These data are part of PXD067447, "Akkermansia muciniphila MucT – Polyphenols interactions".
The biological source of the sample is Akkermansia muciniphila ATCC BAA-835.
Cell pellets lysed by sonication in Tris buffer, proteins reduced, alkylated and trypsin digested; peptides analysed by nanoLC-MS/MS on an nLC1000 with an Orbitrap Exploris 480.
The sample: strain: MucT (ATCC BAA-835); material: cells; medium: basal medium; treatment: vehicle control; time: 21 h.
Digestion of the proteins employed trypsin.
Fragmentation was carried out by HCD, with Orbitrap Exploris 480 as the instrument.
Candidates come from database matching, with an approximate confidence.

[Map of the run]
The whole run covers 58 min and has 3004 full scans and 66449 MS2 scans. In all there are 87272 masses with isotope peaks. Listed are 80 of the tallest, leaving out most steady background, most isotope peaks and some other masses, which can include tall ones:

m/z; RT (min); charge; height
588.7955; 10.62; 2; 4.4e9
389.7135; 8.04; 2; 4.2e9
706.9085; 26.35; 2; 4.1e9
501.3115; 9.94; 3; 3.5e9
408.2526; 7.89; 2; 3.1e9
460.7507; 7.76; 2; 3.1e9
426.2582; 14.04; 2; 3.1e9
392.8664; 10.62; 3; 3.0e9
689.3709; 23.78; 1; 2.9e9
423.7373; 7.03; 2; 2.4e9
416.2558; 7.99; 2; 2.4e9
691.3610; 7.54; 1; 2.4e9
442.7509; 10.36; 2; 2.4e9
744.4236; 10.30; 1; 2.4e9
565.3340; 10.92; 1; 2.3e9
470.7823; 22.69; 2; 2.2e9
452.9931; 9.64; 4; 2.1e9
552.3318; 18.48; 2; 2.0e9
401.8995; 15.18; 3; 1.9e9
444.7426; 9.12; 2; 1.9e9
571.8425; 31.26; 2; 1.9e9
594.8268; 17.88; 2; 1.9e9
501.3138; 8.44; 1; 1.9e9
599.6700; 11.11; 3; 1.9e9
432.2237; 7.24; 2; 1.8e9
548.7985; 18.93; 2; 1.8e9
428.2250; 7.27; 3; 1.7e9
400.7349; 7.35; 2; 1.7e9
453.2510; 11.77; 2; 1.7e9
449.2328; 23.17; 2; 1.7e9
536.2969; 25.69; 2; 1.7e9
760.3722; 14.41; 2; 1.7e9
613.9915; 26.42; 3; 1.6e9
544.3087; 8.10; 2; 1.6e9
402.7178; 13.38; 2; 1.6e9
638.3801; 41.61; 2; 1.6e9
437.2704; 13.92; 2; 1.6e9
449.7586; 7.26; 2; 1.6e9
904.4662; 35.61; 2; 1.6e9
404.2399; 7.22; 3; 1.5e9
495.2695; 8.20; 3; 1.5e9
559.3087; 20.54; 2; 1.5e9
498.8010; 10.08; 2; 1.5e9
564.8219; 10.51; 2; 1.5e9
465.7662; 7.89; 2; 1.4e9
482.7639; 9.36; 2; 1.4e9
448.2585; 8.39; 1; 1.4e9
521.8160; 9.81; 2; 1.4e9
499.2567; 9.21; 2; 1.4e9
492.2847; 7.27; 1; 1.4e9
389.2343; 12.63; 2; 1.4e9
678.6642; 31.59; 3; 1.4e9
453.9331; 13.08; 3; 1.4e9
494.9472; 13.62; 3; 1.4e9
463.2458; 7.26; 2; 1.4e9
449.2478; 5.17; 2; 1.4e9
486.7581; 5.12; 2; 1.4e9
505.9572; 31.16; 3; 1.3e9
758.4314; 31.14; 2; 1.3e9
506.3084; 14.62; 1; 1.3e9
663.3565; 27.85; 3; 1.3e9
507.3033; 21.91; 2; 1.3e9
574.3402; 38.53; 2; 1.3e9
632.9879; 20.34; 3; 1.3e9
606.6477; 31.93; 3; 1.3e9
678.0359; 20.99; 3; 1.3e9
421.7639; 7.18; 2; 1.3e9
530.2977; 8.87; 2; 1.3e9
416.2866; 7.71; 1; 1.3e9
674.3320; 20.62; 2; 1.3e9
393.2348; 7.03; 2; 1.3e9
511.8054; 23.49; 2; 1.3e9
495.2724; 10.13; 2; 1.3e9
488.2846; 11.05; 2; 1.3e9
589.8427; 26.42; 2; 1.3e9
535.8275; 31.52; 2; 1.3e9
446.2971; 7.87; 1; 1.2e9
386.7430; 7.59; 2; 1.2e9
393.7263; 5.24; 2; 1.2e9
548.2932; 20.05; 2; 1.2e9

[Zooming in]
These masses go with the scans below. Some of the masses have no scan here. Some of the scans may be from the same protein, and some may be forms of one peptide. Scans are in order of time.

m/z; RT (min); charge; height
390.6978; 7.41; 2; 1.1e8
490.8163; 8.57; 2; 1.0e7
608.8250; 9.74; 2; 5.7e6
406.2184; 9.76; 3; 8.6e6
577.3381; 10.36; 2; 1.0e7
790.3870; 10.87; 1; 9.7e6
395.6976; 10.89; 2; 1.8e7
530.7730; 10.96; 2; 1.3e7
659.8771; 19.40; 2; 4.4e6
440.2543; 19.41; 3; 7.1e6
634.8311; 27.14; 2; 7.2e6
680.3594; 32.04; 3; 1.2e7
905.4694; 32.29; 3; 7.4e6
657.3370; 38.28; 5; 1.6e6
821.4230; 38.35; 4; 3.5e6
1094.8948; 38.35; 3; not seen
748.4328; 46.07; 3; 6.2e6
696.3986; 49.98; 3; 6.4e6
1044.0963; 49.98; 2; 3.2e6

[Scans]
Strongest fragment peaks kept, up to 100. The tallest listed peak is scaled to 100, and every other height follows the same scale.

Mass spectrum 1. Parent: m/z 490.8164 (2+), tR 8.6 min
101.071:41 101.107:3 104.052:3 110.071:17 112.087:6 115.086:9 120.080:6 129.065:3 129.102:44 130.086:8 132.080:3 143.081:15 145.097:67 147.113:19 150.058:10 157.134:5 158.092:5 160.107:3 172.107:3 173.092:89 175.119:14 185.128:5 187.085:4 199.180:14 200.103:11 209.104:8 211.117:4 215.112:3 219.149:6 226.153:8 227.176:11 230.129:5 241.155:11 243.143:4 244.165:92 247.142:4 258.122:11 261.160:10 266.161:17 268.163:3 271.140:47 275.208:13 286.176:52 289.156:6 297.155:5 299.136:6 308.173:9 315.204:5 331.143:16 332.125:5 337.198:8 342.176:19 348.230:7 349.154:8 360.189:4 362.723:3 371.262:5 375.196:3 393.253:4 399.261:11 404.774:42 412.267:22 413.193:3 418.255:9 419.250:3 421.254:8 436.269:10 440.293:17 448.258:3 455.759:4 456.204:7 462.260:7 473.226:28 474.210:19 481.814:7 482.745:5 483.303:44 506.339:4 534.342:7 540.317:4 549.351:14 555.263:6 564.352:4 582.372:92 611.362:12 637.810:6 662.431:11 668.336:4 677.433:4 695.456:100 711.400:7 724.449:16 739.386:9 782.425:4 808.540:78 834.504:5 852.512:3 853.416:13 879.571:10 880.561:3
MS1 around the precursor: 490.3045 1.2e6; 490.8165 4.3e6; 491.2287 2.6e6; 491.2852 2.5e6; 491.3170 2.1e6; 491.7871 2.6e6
What it could be:
1) TALLVAHKK (prob. 99%)
Protein: DNA primase (dnaG, B2UM01)
Fragment matches: 147.11 -> y1, 275.21 -> y2, 412.27 -> y3, 483.30 -> y4, 582.37 -> y5, 695.46 -> y6, 348.23 -> y6 2+, 808.54 -> y7, 404.77 -> y7 2+, 879.57 -> y8, 440.29 -> y8 2+, 173.09 -> b2, 286.18 -> b3, 399.26 -> b4, 129.10 -> y1-H2O, 130.09 -> y1-NH3, 268.16 -> b3-H2O, 145.10 -> a2, 371.26 -> a4, 481.81 -> prec-H2O 2+, 157.13 -> internal AL-CO, 185.13 -> internal AL, 199.18 -> internal LL-CO, 209.10 -> internal AH, 227.18 -> internal LL, 266.16 -> internal HK, 308.17 -> internal VAH, 337.20 -> internal AHK, 421.25 -> internal LVAH, 436.27 -> internal VAHK, 101.11 -> imm. K, 110.07 -> imm. H

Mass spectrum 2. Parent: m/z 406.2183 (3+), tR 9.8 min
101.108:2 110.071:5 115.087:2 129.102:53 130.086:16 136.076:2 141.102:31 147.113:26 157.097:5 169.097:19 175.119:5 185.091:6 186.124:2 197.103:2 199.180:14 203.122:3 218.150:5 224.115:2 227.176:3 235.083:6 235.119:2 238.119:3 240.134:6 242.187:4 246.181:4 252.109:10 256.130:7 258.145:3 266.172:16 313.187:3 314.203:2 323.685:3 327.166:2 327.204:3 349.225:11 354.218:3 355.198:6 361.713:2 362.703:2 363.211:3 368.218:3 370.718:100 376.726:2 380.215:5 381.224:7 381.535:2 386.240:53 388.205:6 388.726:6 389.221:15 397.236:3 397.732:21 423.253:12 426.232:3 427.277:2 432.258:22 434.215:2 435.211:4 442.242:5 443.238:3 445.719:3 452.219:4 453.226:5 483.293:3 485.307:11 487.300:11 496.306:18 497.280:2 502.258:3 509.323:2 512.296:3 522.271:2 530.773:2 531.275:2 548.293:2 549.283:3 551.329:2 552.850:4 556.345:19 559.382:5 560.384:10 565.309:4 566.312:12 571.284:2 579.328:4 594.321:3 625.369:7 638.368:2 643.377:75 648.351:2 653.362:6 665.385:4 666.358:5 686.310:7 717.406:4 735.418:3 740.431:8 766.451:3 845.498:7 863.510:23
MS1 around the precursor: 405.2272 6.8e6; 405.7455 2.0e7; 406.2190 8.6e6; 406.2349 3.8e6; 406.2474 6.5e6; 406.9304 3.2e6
What it could be:
1) GRIDEDSIRR (prob. 90%)
Protein: DNA primase (dnaG, B2UM01)
Fragment matches: 175.12 -> y1, 266.17 -> y4 2+, 323.69 -> y5 2+, 388.21 -> y6 2+, 445.72 -> y7 2+, 502.26 -> y8 2+, 442.24 -> b4, 571.28 -> b5, 686.31 -> b6, 427.28 -> y3-NH3, 197.10 -> b2-NH3

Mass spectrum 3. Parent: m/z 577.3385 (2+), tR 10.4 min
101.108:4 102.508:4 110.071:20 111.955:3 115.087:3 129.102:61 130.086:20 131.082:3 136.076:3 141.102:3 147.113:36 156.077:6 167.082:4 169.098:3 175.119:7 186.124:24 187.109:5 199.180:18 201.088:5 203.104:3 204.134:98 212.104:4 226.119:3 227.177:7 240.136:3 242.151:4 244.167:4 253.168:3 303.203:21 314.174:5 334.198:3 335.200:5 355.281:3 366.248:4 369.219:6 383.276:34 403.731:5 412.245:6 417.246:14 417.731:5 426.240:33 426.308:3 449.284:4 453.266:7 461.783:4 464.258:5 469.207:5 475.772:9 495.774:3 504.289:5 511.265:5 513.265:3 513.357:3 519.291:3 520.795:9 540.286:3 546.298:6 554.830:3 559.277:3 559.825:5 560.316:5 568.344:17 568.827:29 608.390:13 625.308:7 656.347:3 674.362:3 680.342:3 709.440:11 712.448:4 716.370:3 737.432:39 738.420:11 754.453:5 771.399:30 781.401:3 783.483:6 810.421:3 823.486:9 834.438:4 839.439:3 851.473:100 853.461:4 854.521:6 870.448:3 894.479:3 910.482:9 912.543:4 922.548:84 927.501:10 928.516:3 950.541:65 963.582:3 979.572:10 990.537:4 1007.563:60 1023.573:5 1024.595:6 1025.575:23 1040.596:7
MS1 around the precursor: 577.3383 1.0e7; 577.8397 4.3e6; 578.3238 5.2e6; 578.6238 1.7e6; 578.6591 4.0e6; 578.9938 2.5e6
What it could be:
1) ILRPQENVGK (prob. 99%)
Protein: DNA primase (dnaG, B2UM01)
Fragment matches: 147.11 -> y1, 204.13 -> y2, 303.20 -> y3, 417.25 -> y4, 771.40 -> y7, 927.50 -> y8, 464.26 -> y8 2+, 520.80 -> y9 2+, 227.18 -> b2, 383.28 -> b3, 608.39 -> b5, 737.43 -> b6, 369.22 -> b6 2+, 851.47 -> b7, 426.24 -> b7 2+, 950.54 -> b8, 475.77 -> b8 2+, 1007.56 -> b9, 504.29 -> b9 2+, 129.10 -> y1-H2O, 130.09 -> y1-NH3, 186.12 -> y2-H2O, 187.11 -> y2-NH3, 910.48 -> y8-NH3, 366.25 -> b3-NH3, 417.73 -> b7-NH3 2+, 990.54 -> b9-NH3, 495.77 -> b9-NH3 2+, 199.18 -> a2, 355.28 -> a3, 709.44 -> a6, 922.55 -> a8, 979.57 -> a9, 568.83 -> prec-NH3 2+, 226.12 -> internal PQ, 469.21 -> internal PQEN, 511.27 -> internal RPQE, 101.11 -> imm. K

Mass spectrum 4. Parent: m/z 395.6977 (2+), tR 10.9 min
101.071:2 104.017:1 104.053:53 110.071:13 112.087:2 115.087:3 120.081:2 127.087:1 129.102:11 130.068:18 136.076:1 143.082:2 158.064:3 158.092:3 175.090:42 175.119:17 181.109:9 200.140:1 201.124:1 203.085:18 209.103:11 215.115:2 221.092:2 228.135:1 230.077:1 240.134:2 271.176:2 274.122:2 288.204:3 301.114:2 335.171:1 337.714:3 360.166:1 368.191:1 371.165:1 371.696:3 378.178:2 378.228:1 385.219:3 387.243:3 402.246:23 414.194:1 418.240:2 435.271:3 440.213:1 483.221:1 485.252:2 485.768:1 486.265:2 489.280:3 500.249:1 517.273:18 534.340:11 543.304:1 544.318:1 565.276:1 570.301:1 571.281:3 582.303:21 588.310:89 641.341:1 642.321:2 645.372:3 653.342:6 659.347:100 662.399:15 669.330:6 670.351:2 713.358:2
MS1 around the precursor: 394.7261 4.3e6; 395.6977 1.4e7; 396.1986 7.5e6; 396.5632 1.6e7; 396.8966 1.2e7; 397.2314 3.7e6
What it could be:
1) MAADNLR (prob. 99%)
Protein: DNA primase (dnaG, B2UM01)
Fragment matches: 175.12 -> y1, 288.20 -> y2, 402.25 -> y3, 517.27 -> y4, 588.31 -> y5, 659.35 -> y6, 203.09 -> b2, 274.12 -> b3, 158.09 -> y1-NH3, 271.18 -> y2-NH3, 385.22 -> y3-NH3, 500.25 -> y4-NH3, 570.30 -> y5-H2O, 571.28 -> y5-NH3, 641.34 -> y6-H2O, 642.32 -> y6-NH3, 175.09 -> a2, 115.09 -> internal AA-CO, 143.08 -> internal AA, 200.14 -> internal NL-CO, 228.14 -> internal NL, 230.08 -> internal DN, 301.11 -> internal ADN, 104.05 -> imm. M, 112.09 -> imm. R-NH3

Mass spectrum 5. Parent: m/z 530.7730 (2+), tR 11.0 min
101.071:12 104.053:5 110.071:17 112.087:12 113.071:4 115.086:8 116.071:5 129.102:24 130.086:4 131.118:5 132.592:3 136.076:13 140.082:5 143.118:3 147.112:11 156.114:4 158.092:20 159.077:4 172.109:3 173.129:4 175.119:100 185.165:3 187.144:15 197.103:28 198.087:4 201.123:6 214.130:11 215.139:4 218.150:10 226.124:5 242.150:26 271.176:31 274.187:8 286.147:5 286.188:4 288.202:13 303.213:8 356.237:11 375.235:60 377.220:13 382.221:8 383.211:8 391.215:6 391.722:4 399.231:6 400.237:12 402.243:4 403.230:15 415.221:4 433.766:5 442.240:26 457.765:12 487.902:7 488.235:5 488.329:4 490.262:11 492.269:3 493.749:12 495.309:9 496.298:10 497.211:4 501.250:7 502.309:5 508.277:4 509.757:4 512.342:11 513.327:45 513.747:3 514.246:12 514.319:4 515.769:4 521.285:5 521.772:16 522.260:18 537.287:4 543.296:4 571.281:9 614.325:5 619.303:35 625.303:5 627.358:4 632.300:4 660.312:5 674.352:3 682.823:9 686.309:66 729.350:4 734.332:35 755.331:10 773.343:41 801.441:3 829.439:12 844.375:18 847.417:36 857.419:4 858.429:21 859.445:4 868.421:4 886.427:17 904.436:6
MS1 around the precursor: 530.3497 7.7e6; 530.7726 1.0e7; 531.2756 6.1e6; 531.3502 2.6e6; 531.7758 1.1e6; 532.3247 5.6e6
Compared with scan 2, the neutral mass is about 156.10 Da lighter. Recurring here: that scan's b4, b5, b6 and y1.
What it could be:
1) GRIDEDSIR (prob. 99%)
Protein: DNA primase (dnaG, B2UM01)
Fragment matches: 175.12 -> y1, 288.20 -> y2, 375.24 -> y3, 490.26 -> y4, 619.30 -> y5, 734.33 -> y6, 847.42 -> y7, 214.13 -> b2, 442.24 -> b4, 571.28 -> b5, 286.15 -> b5 2+, 686.31 -> b6, 773.34 -> b7, 886.43 -> b8, 158.09 -> y1-NH3, 271.18 -> y2-NH3, 493.75 -> y8-NH3 2+, 197.10 -> b2-NH3, 755.33 -> b7-H2O, 868.42 -> b8-H2O, 858.43 -> a8, 521.77 -> prec-H2O 2+, 522.26 -> prec-NH3 2+, 173.13 -> internal SI-CO, 201.12 -> internal SI, 112.09 -> imm. R-NH3

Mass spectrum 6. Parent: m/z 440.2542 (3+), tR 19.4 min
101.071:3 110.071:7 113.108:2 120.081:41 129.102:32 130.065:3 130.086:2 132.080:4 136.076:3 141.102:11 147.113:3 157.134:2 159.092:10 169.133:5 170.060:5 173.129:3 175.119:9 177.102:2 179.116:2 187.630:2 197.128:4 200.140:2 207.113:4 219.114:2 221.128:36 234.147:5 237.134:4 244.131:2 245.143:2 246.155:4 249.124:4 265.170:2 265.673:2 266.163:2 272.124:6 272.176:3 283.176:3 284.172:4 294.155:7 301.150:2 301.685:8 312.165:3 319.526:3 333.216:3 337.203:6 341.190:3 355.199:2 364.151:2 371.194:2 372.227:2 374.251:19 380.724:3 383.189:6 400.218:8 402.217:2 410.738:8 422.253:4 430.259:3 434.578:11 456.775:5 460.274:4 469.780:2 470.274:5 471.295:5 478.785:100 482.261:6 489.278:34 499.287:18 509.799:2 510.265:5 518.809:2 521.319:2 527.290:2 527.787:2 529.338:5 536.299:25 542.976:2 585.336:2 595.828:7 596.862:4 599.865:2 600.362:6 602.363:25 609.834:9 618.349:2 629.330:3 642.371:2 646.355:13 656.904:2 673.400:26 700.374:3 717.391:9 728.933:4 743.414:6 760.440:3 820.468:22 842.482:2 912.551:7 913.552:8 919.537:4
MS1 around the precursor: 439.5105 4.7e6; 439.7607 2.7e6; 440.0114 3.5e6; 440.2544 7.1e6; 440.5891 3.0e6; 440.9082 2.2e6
What it could be:
1) KGDVVFALDKAR (prob. 99%)
Protein: DNA primase (dnaG, B2UM01)
Fragment matches: 175.12 -> y1, 246.16 -> y2, 374.25 -> y3, 187.63 -> y3 2+, 489.28 -> y4, 245.14 -> y4 2+, 602.36 -> y5, 301.69 -> y5 2+, 673.40 -> y6, 337.20 -> y6 2+, 820.47 -> y7, 410.74 -> y7 2+, 919.54 -> y8, 460.27 -> y8 2+, 595.83 -> y11 2+, 301.15 -> b3, 400.22 -> b4, 499.29 -> b5, 646.36 -> b6, 717.39 -> b7, 179.12 -> y3-NH3 2+, 585.34 -> y5-NH3, 383.19 -> b4-NH3, 482.26 -> b5-NH3, 629.33 -> b6-NH3, 700.37 -> b7-NH3, 372.23 -> a4, 471.30 -> a5, 434.58 -> prec-NH3 3+, 200.14 -> internal KA, 219.11 -> internal FA, 244.13 -> internal DK, 272.12 -> internal GDV, 371.19 -> internal GDVV, 120.08 -> imm. F

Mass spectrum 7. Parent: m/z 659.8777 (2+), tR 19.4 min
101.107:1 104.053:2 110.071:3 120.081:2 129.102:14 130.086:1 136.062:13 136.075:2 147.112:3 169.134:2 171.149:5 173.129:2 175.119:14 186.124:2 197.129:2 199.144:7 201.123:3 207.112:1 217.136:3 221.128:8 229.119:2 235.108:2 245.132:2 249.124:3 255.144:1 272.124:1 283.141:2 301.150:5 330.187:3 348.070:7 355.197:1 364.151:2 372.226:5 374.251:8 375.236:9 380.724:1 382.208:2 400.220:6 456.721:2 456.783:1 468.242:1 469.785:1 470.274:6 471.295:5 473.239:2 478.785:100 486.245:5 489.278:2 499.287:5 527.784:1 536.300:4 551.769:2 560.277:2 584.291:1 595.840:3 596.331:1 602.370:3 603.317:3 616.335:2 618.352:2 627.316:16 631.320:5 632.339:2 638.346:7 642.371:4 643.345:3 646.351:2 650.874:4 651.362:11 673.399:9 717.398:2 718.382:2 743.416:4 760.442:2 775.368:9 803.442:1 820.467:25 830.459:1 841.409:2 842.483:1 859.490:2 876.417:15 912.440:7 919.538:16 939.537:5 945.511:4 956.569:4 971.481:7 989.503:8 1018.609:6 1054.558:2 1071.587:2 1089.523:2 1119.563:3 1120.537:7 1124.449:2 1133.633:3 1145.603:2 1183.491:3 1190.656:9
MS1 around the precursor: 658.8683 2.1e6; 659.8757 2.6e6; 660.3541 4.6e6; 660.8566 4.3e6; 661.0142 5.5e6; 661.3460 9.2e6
Same neutral mass as scan 6, in a different charge state and at about the same time. Recurring here: scan 6's y1, y3, y4, y5, y6, y7, y8 and y11 2+.
What it could be:
1) KGDVVFALDKAR (prob. 99%)
Protein: DNA primase (dnaG, B2UM01)
Fragment matches: 175.12 -> y1, 374.25 -> y3, 489.28 -> y4, 602.37 -> y5, 673.40 -> y6, 820.47 -> y7, 919.54 -> y8, 1018.61 -> y9, 1133.63 -> y10, 1190.66 -> y11, 595.84 -> y11 2+, 186.12 -> b2, 301.15 -> b3, 400.22 -> b4, 499.29 -> b5, 646.35 -> b6, 717.40 -> b7, 945.51 -> b9, 803.44 -> y7-NH3, 283.14 -> b3-H2O, 382.21 -> b4-H2O, 101.11 -> a1, 372.23 -> a4, 471.30 -> a5, 650.87 -> prec-H2O 2+, 651.36 -> prec-NH3 2+, 272.12 -> internal GDV, 120.08 -> imm. F
Apparently also in the isolation window: VVMLTGDNAATAR/2 at m/z 659.84, with 199.14 -> b2, 330.19 -> b3, 775.37 -> y8, 876.42 -> y9, 989.50 -> y10, 1120.54 -> y11

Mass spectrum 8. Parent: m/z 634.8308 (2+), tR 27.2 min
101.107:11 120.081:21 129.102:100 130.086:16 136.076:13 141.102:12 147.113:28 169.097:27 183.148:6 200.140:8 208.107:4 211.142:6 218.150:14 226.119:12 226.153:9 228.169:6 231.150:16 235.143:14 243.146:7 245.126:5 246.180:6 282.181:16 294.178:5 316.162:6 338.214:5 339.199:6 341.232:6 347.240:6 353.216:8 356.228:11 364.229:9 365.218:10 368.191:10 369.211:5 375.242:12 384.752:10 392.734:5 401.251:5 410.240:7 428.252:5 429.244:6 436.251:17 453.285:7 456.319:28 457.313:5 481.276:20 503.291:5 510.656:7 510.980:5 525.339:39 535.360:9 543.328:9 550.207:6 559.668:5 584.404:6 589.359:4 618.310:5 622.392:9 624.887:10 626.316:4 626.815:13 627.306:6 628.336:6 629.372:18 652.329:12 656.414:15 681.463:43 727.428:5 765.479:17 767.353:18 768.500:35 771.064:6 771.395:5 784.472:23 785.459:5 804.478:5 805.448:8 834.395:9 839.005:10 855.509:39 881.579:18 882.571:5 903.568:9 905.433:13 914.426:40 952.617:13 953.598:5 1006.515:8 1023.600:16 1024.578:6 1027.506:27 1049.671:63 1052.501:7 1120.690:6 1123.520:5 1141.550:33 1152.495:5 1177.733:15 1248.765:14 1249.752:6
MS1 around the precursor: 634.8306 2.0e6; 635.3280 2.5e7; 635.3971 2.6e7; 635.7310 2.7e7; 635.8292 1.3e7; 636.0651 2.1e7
What it could be:
1) YVNSPETAIFK (prob. 90%)
Protein: DNA primase (dnaG, B2UM01)
Fragment matches: 147.11 -> y1, 294.18 -> y2, 805.45 -> y7, 1006.52 -> y9, 129.10 -> y1-H2O, 130.09 -> y1-NH3, 245.13 -> b2-H2O, 235.14 -> a2, 626.32 -> prec-NH3 2+, 101.11 -> imm. K, 120.08 -> imm. F, 136.08 -> imm. Y
Apparently also in the isolation window: KVFPAIAGAPALSPKPLVK/3 at m/z 635.40, with 228.17 -> b2, 246.18 -> y2, 375.24 -> b3, 456.32 -> y4, 543.33 -> b5, 656.41 -> b6, 681.46 -> y6, 768.50 -> y7, 784.47 -> b8, 855.51 -> b9, 881.58 -> y8, 952.62 -> y9, 1023.60 -> b11, 1049.67 -> y10, 1177.73 -> y12, 1248.77 -> y13

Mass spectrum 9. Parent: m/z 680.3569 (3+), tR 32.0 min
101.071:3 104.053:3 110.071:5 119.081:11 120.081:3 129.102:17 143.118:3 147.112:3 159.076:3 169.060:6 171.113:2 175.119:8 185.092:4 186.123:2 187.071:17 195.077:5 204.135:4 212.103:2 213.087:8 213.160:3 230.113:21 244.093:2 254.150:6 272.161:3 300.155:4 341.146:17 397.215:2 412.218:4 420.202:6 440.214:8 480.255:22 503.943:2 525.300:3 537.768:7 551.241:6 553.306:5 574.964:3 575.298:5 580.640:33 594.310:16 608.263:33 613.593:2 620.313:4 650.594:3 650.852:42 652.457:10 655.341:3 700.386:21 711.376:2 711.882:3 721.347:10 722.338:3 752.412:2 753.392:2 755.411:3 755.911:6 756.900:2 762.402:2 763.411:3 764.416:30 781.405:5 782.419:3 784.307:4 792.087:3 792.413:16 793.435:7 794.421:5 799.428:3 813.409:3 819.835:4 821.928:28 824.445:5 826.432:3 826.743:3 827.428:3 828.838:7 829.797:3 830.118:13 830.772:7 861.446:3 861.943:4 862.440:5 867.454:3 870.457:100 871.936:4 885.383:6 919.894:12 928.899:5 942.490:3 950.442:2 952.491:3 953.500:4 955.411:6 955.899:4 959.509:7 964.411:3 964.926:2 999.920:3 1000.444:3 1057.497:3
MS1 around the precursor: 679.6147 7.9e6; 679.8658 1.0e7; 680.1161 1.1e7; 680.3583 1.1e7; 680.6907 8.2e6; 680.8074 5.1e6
What it could be:
1) EGIPDQVLIDSGLANRGER (prob. 75%)
2) EGLPDQVLIDSGLANRGER (prob. 20%)
These differ only by I and L, which have the same mass.
Protein: DNA primase (dnaG, B2UM01)
Fragment matches, assuming the first: 175.12 -> y1, 959.51 -> y9, 480.26 -> y9 2+, 537.77 -> y10 2+, 594.31 -> y11 2+, 650.85 -> y12 2+, 700.39 -> y13 2+, 764.42 -> y14 2+, 821.93 -> y15 2+, 870.46 -> y16 2+, 580.64 -> y16 3+, 187.07 -> b2, 300.16 -> b3, 1057.50 -> y10-NH3, 755.41 -> y14-H2O 2+, 813.41 -> y15-NH3 2+, 861.45 -> y16-H2O 2+, 861.94 -> y16-NH3 2+, 169.06 -> b2-H2O, 721.35 -> b7-H2O, 722.34 -> b7-NH3, 159.08 -> a2, 272.16 -> a3, 143.12 -> internal GI-CO, 171.11 -> internal GI, 185.09 -> internal PD-CO, 213.09 -> internal PD, 213.16 -> internal VL, 244.09 -> internal DQ, 341.15 -> internal PDQ, 440.21 -> internal PDQV, 101.07 -> imm. Q, 862.44 -> y16-NH3 2+ M+1

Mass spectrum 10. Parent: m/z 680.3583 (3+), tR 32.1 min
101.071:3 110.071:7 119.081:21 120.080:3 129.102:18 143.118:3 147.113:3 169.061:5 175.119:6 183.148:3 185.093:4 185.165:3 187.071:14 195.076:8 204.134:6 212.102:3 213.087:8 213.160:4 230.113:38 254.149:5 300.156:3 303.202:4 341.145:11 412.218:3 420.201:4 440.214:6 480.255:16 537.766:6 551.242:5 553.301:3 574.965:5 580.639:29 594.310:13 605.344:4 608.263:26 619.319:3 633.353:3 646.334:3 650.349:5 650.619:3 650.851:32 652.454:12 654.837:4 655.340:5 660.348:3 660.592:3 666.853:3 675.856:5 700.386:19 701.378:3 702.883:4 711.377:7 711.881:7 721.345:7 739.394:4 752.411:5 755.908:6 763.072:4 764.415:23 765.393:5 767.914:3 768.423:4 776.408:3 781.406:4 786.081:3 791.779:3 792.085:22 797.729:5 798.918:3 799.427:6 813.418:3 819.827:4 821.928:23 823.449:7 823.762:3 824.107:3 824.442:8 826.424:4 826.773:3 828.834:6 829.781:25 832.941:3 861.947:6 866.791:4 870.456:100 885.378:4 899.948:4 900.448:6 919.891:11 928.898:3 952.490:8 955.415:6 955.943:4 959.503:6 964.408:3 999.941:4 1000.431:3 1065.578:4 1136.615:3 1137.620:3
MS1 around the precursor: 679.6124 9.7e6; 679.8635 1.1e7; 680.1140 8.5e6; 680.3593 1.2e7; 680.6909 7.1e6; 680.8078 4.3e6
What it could be:
1) EGIPDQVLIDSGLANRGER (prob. 75%)
2) EGLPDQVLIDSGLANRGER (prob. 20%)
These differ only by I and L, which have the same mass.
Protein: DNA primase (dnaG, B2UM01)
Fragment matches, assuming the first: 175.12 -> y1, 959.50 -> y9, 480.26 -> y9 2+, 537.77 -> y10 2+, 594.31 -> y11 2+, 650.85 -> y12 2+, 700.39 -> y13 2+, 764.42 -> y14 2+, 821.93 -> y15 2+, 870.46 -> y16 2+, 580.64 -> y16 3+, 187.07 -> b2, 300.16 -> b3, 755.91 -> y14-NH3 2+, 813.42 -> y15-NH3 2+, 861.95 -> y16-NH3 2+, 169.06 -> b2-H2O, 721.35 -> b7-H2O, 341.15 -> internal PDQ, 440.21 -> internal PDQV, 553.30 -> internal PDQVL, 101.07 -> imm. Q

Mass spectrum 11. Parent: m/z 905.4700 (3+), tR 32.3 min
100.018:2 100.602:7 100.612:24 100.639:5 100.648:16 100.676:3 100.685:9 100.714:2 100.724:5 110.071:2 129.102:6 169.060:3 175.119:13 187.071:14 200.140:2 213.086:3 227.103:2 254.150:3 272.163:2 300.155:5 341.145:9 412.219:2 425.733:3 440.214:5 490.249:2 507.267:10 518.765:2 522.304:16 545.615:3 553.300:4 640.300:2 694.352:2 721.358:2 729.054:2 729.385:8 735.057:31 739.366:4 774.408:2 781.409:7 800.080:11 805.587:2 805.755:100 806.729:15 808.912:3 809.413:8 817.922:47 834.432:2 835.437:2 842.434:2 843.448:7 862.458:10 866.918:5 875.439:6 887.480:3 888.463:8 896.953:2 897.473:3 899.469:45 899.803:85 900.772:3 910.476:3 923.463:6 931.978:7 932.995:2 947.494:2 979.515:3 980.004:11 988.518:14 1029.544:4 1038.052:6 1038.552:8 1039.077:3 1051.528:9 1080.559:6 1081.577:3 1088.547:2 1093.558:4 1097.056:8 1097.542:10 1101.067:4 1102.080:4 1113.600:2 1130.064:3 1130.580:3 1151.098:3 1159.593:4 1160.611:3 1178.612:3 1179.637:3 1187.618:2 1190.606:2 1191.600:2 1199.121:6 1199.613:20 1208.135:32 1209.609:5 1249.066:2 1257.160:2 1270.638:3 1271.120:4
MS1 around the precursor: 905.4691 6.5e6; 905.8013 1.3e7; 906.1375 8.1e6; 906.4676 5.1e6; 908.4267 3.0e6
What it could be:
1) EGIPDQVLIDSGLANRGERGDLYAR (prob. 75%)
2) EGLPDQVLIDSGLANRGERGDLYAR (prob. 20%)
These differ only by I and L, which have the same mass.
Protein: DNA primase (dnaG, B2UM01)
Fragment matches, assuming the first: 175.12 -> y1, 522.30 -> y4, 694.35 -> y6, 425.73 -> y7 2+, 490.25 -> y8 2+, 518.77 -> y9 2+, 774.41 -> y14 2+, 817.92 -> y15 2+, 875.44 -> y16 2+, 931.98 -> y17 2+, 988.52 -> y18 2+, 1038.05 -> y19 2+, 1102.08 -> y20 2+, 1159.59 -> y21 2+, 1208.14 -> y22 2+, 805.76 -> y22 3+, 843.45 -> y23 3+, 862.46 -> y24 3+, 187.07 -> b2, 300.16 -> b3, 640.30 -> b6, 739.37 -> b7, 1080.56 -> b10, 1097.06 -> b21 2+, 1270.64 -> b24 2+, 808.91 -> y15-H2O 2+, 809.41 -> y15-NH3 2+, 866.92 -> y16-NH3 2+, 923.46 -> y17-NH3 2+, 979.52 -> y18-H2O 2+, 980.00 -> y18-NH3 2+, 1029.54 -> y19-NH3 2+, 1093.56 -> y20-NH3 2+, 1151.10 -> y21-NH3 2+, 1199.12 -> y22-H2O 2+, 1199.61 -> y22-NH3 2+, 169.06 -> b2-H2O, 721.36 -> b7-H2O, 834.43 -> b8-H2O, 1088.55 -> b21-NH3 2+, 272.16 -> a3, 899.47 -> prec-H2O 3+, 899.80 -> prec-NH3 3+, 213.09 -> internal PD, 341.15 -> internal PDQ, 440.21 -> internal PDQV, 553.30 -> internal PDQVL, 1038.55 -> y19 2+ M+1

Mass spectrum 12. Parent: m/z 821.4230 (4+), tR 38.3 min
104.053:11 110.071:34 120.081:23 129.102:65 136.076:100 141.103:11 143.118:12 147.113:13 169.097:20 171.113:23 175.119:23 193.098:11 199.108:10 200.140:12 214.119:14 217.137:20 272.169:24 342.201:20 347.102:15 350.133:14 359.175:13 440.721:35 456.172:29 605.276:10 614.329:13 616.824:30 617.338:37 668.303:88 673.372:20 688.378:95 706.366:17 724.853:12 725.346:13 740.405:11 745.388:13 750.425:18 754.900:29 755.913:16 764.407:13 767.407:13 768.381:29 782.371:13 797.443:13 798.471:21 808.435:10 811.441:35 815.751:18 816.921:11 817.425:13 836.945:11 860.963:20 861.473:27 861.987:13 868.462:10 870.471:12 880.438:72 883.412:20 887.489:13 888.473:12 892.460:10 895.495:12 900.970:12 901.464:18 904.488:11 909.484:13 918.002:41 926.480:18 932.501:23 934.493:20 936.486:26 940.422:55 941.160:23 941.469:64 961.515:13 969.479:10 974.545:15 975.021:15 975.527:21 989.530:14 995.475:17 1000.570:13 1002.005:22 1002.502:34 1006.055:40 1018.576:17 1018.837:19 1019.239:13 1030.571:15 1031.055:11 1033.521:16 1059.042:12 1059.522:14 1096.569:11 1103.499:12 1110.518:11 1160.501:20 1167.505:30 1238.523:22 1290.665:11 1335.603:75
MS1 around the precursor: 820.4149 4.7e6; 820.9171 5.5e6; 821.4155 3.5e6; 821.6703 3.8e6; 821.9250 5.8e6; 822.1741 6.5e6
What it could be:
1) AFRELAPFGKDIYLVNLPAGDDPDSFMKR (prob. 99%)
Protein: DNA primase (dnaG, B2UM01)
Fragment matches: 175.12 -> y1, 880.44 -> y7, 440.72 -> y7 2+, 995.48 -> y8, 1167.51 -> y10, 1238.52 -> y11, 1335.60 -> y12, 668.30 -> y12 2+, 724.85 -> y13 2+, 969.48 -> y17 2+, 617.34 -> b5, 688.38 -> b6, 932.50 -> b8, 989.53 -> b9, 616.82 -> b11 2+, 673.37 -> b12 2+, 754.90 -> b13 2+, 811.44 -> b14 2+, 860.96 -> b15 2+, 918.00 -> b16 2+, 974.55 -> b17 2+, 901.46 -> b25 3+, 767.41 -> b7-H2O, 909.48 -> b16-NH3 2+, 816.92 -> prec-H2O 4+, 141.10 -> internal AP-CO, 169.10 -> internal AP, 214.12 -> internal VN, 350.13 -> internal DSF, 456.17 -> internal PAGDD, 104.05 -> imm. M, 120.08 -> imm. F, 136.08 -> imm. Y

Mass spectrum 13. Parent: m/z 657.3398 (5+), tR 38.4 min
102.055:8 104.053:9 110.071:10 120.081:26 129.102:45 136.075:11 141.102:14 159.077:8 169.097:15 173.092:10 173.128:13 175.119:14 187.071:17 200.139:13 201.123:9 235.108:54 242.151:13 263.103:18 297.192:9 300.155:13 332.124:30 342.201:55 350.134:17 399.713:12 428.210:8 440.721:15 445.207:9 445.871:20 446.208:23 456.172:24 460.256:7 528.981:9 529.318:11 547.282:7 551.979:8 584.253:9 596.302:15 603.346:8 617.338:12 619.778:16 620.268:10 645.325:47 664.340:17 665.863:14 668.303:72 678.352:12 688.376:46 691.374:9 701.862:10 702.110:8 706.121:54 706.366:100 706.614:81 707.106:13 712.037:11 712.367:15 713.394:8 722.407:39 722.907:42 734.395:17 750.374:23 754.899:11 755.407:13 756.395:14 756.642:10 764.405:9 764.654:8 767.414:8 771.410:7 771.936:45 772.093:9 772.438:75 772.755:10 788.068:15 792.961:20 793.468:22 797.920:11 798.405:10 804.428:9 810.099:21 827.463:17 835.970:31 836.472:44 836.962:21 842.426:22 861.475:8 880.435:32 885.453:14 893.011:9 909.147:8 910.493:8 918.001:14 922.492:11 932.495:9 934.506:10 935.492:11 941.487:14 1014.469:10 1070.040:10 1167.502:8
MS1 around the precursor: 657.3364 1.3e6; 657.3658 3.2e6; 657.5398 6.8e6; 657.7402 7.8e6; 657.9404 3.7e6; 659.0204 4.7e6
The same neutral mass as scan 12, at another charge and at about the same time. Recurring here: scan 12's b8, b13 2+, b16 2+, y1, y7, y7 2+, y10 and y12 2+.
What it could be:
1) AFRELAPFGKDIYLVNLPAGDDPDSFMKR (prob. 90%)
Protein: DNA primase (dnaG, B2UM01)
Fragment matches: 175.12 -> y1, 880.44 -> y7, 440.72 -> y7 2+, 1167.50 -> y10, 584.25 -> y10 2+, 619.78 -> y11 2+, 668.30 -> y12 2+, 445.87 -> y12 3+, 617.34 -> b5, 688.38 -> b6, 932.50 -> b8, 754.90 -> b13 2+, 918.00 -> b16 2+, 767.41 -> b7-H2O, 102.06 -> imm. E, 104.05 -> imm. M, 120.08 -> imm. F, 136.08 -> imm. Y, 446.21 -> y12 3+ M+1, 755.41 -> b13 2+ M+1

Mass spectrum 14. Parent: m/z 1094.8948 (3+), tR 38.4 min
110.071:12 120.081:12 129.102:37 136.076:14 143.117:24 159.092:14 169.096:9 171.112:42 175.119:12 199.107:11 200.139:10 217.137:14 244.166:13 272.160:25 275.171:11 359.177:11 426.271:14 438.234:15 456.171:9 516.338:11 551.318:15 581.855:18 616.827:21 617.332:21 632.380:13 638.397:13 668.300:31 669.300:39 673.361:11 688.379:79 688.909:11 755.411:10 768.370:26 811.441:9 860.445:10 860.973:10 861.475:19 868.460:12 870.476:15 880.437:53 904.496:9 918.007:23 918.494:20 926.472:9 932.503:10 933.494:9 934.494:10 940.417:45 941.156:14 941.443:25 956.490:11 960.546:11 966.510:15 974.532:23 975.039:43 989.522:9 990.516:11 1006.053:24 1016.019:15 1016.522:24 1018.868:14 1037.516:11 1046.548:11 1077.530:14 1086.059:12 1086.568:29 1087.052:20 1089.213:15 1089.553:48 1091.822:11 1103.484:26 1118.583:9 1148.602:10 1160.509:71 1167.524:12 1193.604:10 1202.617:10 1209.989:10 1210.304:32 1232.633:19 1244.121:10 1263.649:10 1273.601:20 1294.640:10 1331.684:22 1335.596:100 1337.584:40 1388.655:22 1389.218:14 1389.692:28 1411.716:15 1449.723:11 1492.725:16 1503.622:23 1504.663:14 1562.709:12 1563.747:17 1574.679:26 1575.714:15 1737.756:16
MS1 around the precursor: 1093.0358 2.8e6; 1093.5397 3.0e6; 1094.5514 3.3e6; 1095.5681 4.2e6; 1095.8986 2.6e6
The same neutral mass as scan 13, in a different charge state and at about the same time. Recurring here: that scan's b5, b6, b8, b16 2+, y1, y7, y10 and y12 2+.
What it could be:
1) AFRELAPFGKDIYLVNLPAGDDPDSFMKR (prob. 90%)
Protein: DNA primase (dnaG, B2UM01)
Fragment matches: 175.12 -> y1, 880.44 -> y7, 1167.52 -> y10, 1335.60 -> y12, 668.30 -> y12 2+, 1562.71 -> y14, 617.33 -> b5, 688.38 -> b6, 932.50 -> b8, 989.52 -> b9, 1232.63 -> b11, 616.83 -> b11 2+, 673.36 -> b12 2+, 811.44 -> b14 2+, 860.97 -> b15 2+, 918.01 -> b16 2+, 974.53 -> b17 2+, 1193.60 -> b22-NH3 2+, 1089.21 -> prec-NH3 3+, 456.17 -> internal PAGDD, 120.08 -> imm. F, 136.08 -> imm. Y, 861.48 -> b15 2+ M+1, 975.04 -> b17 2+ M+1, 1089.55 -> prec-NH3 3+ M+1

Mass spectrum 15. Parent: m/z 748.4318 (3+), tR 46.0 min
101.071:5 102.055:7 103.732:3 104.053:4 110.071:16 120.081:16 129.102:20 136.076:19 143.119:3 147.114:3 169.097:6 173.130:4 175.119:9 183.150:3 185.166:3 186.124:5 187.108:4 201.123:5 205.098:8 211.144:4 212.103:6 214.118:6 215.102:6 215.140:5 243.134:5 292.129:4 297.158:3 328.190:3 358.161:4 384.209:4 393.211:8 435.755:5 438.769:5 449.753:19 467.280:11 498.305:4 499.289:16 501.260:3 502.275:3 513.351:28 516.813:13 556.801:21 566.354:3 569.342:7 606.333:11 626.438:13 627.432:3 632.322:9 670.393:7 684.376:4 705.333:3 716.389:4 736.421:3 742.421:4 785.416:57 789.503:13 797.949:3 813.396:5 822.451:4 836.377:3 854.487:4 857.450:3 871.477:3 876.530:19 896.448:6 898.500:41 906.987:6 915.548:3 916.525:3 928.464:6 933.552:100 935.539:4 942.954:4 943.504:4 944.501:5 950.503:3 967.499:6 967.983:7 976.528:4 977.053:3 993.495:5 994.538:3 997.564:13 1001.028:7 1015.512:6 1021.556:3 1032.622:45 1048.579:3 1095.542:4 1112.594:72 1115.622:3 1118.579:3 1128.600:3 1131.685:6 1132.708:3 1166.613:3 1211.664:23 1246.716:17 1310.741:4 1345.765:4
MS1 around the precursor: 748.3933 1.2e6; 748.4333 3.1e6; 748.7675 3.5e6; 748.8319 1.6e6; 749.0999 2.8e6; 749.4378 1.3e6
What it could be:
1) RVLEATDIVDVVGSYLPLKR (prob. 99%)
Protein: DNA primase (dnaG, B2UM01)
Fragment matches: 175.12 -> y1, 513.35 -> y4, 626.44 -> y5, 789.50 -> y6, 876.53 -> y7, 438.77 -> y7 2+, 933.55 -> y8, 467.28 -> y8 2+, 1032.62 -> y9, 516.81 -> y9 2+, 1131.69 -> y10, 566.35 -> y10 2+, 1246.72 -> y11, 498.31 -> b4, 569.34 -> b5, 670.39 -> b6, 785.42 -> b7, 393.21 -> b7 2+, 898.50 -> b8, 449.75 -> b8 2+, 997.56 -> b9, 499.29 -> b9 2+, 1112.59 -> b10, 556.80 -> b10 2+, 1211.66 -> b11, 606.33 -> b11 2+, 1310.74 -> b12, 684.38 -> b13 2+, 915.55 -> y8-H2O, 916.53 -> y8-NH3, 120.08 -> b2-NH3 2+, 384.21 -> b7-H2O 2+, 857.45 -> b16-NH3 2+, 742.42 -> prec-H2O 3+, 183.15 -> internal LP-CO, 187.11 -> internal VD-CO, 211.14 -> internal LP, 215.10 -> internal VD, 215.14 -> internal LE-CO, 243.13 -> internal LE, 102.06 -> imm. E, 136.08 -> imm. Y

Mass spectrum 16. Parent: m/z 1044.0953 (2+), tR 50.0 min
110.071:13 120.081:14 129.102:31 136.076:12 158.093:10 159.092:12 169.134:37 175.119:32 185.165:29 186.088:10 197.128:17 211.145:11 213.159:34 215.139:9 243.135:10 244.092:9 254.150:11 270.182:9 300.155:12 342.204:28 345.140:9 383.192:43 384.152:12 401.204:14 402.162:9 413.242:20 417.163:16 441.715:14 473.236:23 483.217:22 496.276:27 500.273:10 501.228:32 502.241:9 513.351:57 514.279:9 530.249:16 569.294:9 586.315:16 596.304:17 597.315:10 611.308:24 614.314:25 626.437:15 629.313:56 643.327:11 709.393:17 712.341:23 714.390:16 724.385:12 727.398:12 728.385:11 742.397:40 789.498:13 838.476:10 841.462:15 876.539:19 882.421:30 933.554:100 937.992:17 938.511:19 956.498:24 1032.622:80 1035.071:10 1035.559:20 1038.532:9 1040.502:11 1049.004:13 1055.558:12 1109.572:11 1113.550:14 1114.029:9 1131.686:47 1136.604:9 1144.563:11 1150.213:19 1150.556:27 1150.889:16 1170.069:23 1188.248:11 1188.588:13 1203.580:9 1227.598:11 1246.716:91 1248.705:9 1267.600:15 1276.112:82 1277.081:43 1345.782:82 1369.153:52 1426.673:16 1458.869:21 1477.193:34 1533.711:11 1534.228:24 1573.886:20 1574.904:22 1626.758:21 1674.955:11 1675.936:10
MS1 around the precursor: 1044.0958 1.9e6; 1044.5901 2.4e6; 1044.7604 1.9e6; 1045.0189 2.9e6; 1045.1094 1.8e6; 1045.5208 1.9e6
Against scan 15, the neutral mass is about 156.10 Da lighter. Shared peaks include that scan's y4, y5, y6, y7, y8, y9, y10 and y11. Moved by the same mass: scan 15's b4 to 342.20 (b3 here), b5 to 413.24 (b4 here), b7 to 629.31 (b6 here), b8 to 742.40 (b7 here), b9 to 841.46 (b8 here).
What it could be:
1) VLEATDIVDVVGSYLPLKR (prob. 99%)
Protein: DNA primase (dnaG, B2UM01)
Fragment matches: 175.12 -> y1, 513.35 -> y4, 626.44 -> y5, 789.50 -> y6, 876.54 -> y7, 933.55 -> y8, 1032.62 -> y9, 1131.69 -> y10, 1246.72 -> y11, 1345.78 -> y12, 1458.87 -> y13, 1573.89 -> y14, 1674.96 -> y15, 213.16 -> b2, 342.20 -> b3, 413.24 -> b4, 514.28 -> b5, 629.31 -> b6, 742.40 -> b7, 841.46 -> b8, 956.50 -> b9, 1055.56 -> b10, 158.09 -> y1-NH3, 496.28 -> b5-H2O, 611.31 -> b6-H2O, 724.39 -> b7-H2O, 1136.60 -> b11-H2O, 185.17 -> a2, 1035.07 -> prec-H2O 2+, 211.15 -> internal LP, 215.14 -> internal LE-CO, 243.14 -> internal LE, 401.20 -> internal ATDI, 417.16 -> internal EATD, 136.08 -> imm. Y
Apparently also in the isolation window: TGGEGVILPVGEITDWPDIEFRGTVEGFYGTPWSHEAR/4 at m/z 1044.51, with 345.14 -> b4, 402.16 -> b5, 501.23 -> b6, 614.31 -> b7, 727.40 -> b8, 882.42 -> y7

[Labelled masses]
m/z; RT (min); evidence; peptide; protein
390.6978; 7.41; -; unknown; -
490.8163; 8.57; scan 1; TALLVAHKK; dnaG
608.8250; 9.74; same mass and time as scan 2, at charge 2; GRIDEDSIRR; dnaG
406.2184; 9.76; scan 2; GRIDEDSIRR; dnaG
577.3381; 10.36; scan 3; ILRPQENVGK; dnaG
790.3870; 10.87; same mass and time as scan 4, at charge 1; MAADNLR; dnaG
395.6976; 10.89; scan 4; MAADNLR; dnaG
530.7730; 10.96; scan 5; GRIDEDSIR; dnaG
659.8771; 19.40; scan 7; KGDVVFALDKAR; dnaG
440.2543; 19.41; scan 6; KGDVVFALDKAR; dnaG
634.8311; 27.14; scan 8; YVNSPETAIFK; dnaG
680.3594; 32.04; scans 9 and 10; EGIPDQVLIDSGLANRGER (I or L uncertain); dnaG
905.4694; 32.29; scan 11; EGIPDQVLIDSGLANRGERGDLYAR (I or L uncertain); dnaG
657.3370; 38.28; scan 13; AFRELAPFGKDIYLVNLPAGDDPDSFMKR; dnaG
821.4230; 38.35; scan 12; AFRELAPFGKDIYLVNLPAGDDPDSFMKR; dnaG
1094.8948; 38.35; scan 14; AFRELAPFGKDIYLVNLPAGDDPDSFMKR; dnaG
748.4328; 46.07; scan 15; RVLEATDIVDVVGSYLPLKR; dnaG
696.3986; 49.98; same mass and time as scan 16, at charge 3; VLEATDIVDVVGSYLPLKR; dnaG
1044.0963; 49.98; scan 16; VLEATDIVDVVGSYLPLKR; dnaG

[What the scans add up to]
- Scans 1, 2, 3, 4, 5, 6, 7, 8, 9, 10, 11, 12, 13, 14, 15 and 16: 12 peptides of DNA primase (dnaG, B2UM01). These scans cover residues 2-30, 113-121, 175-199, 222-254, 323-351 and 420-426 of its 599 residues.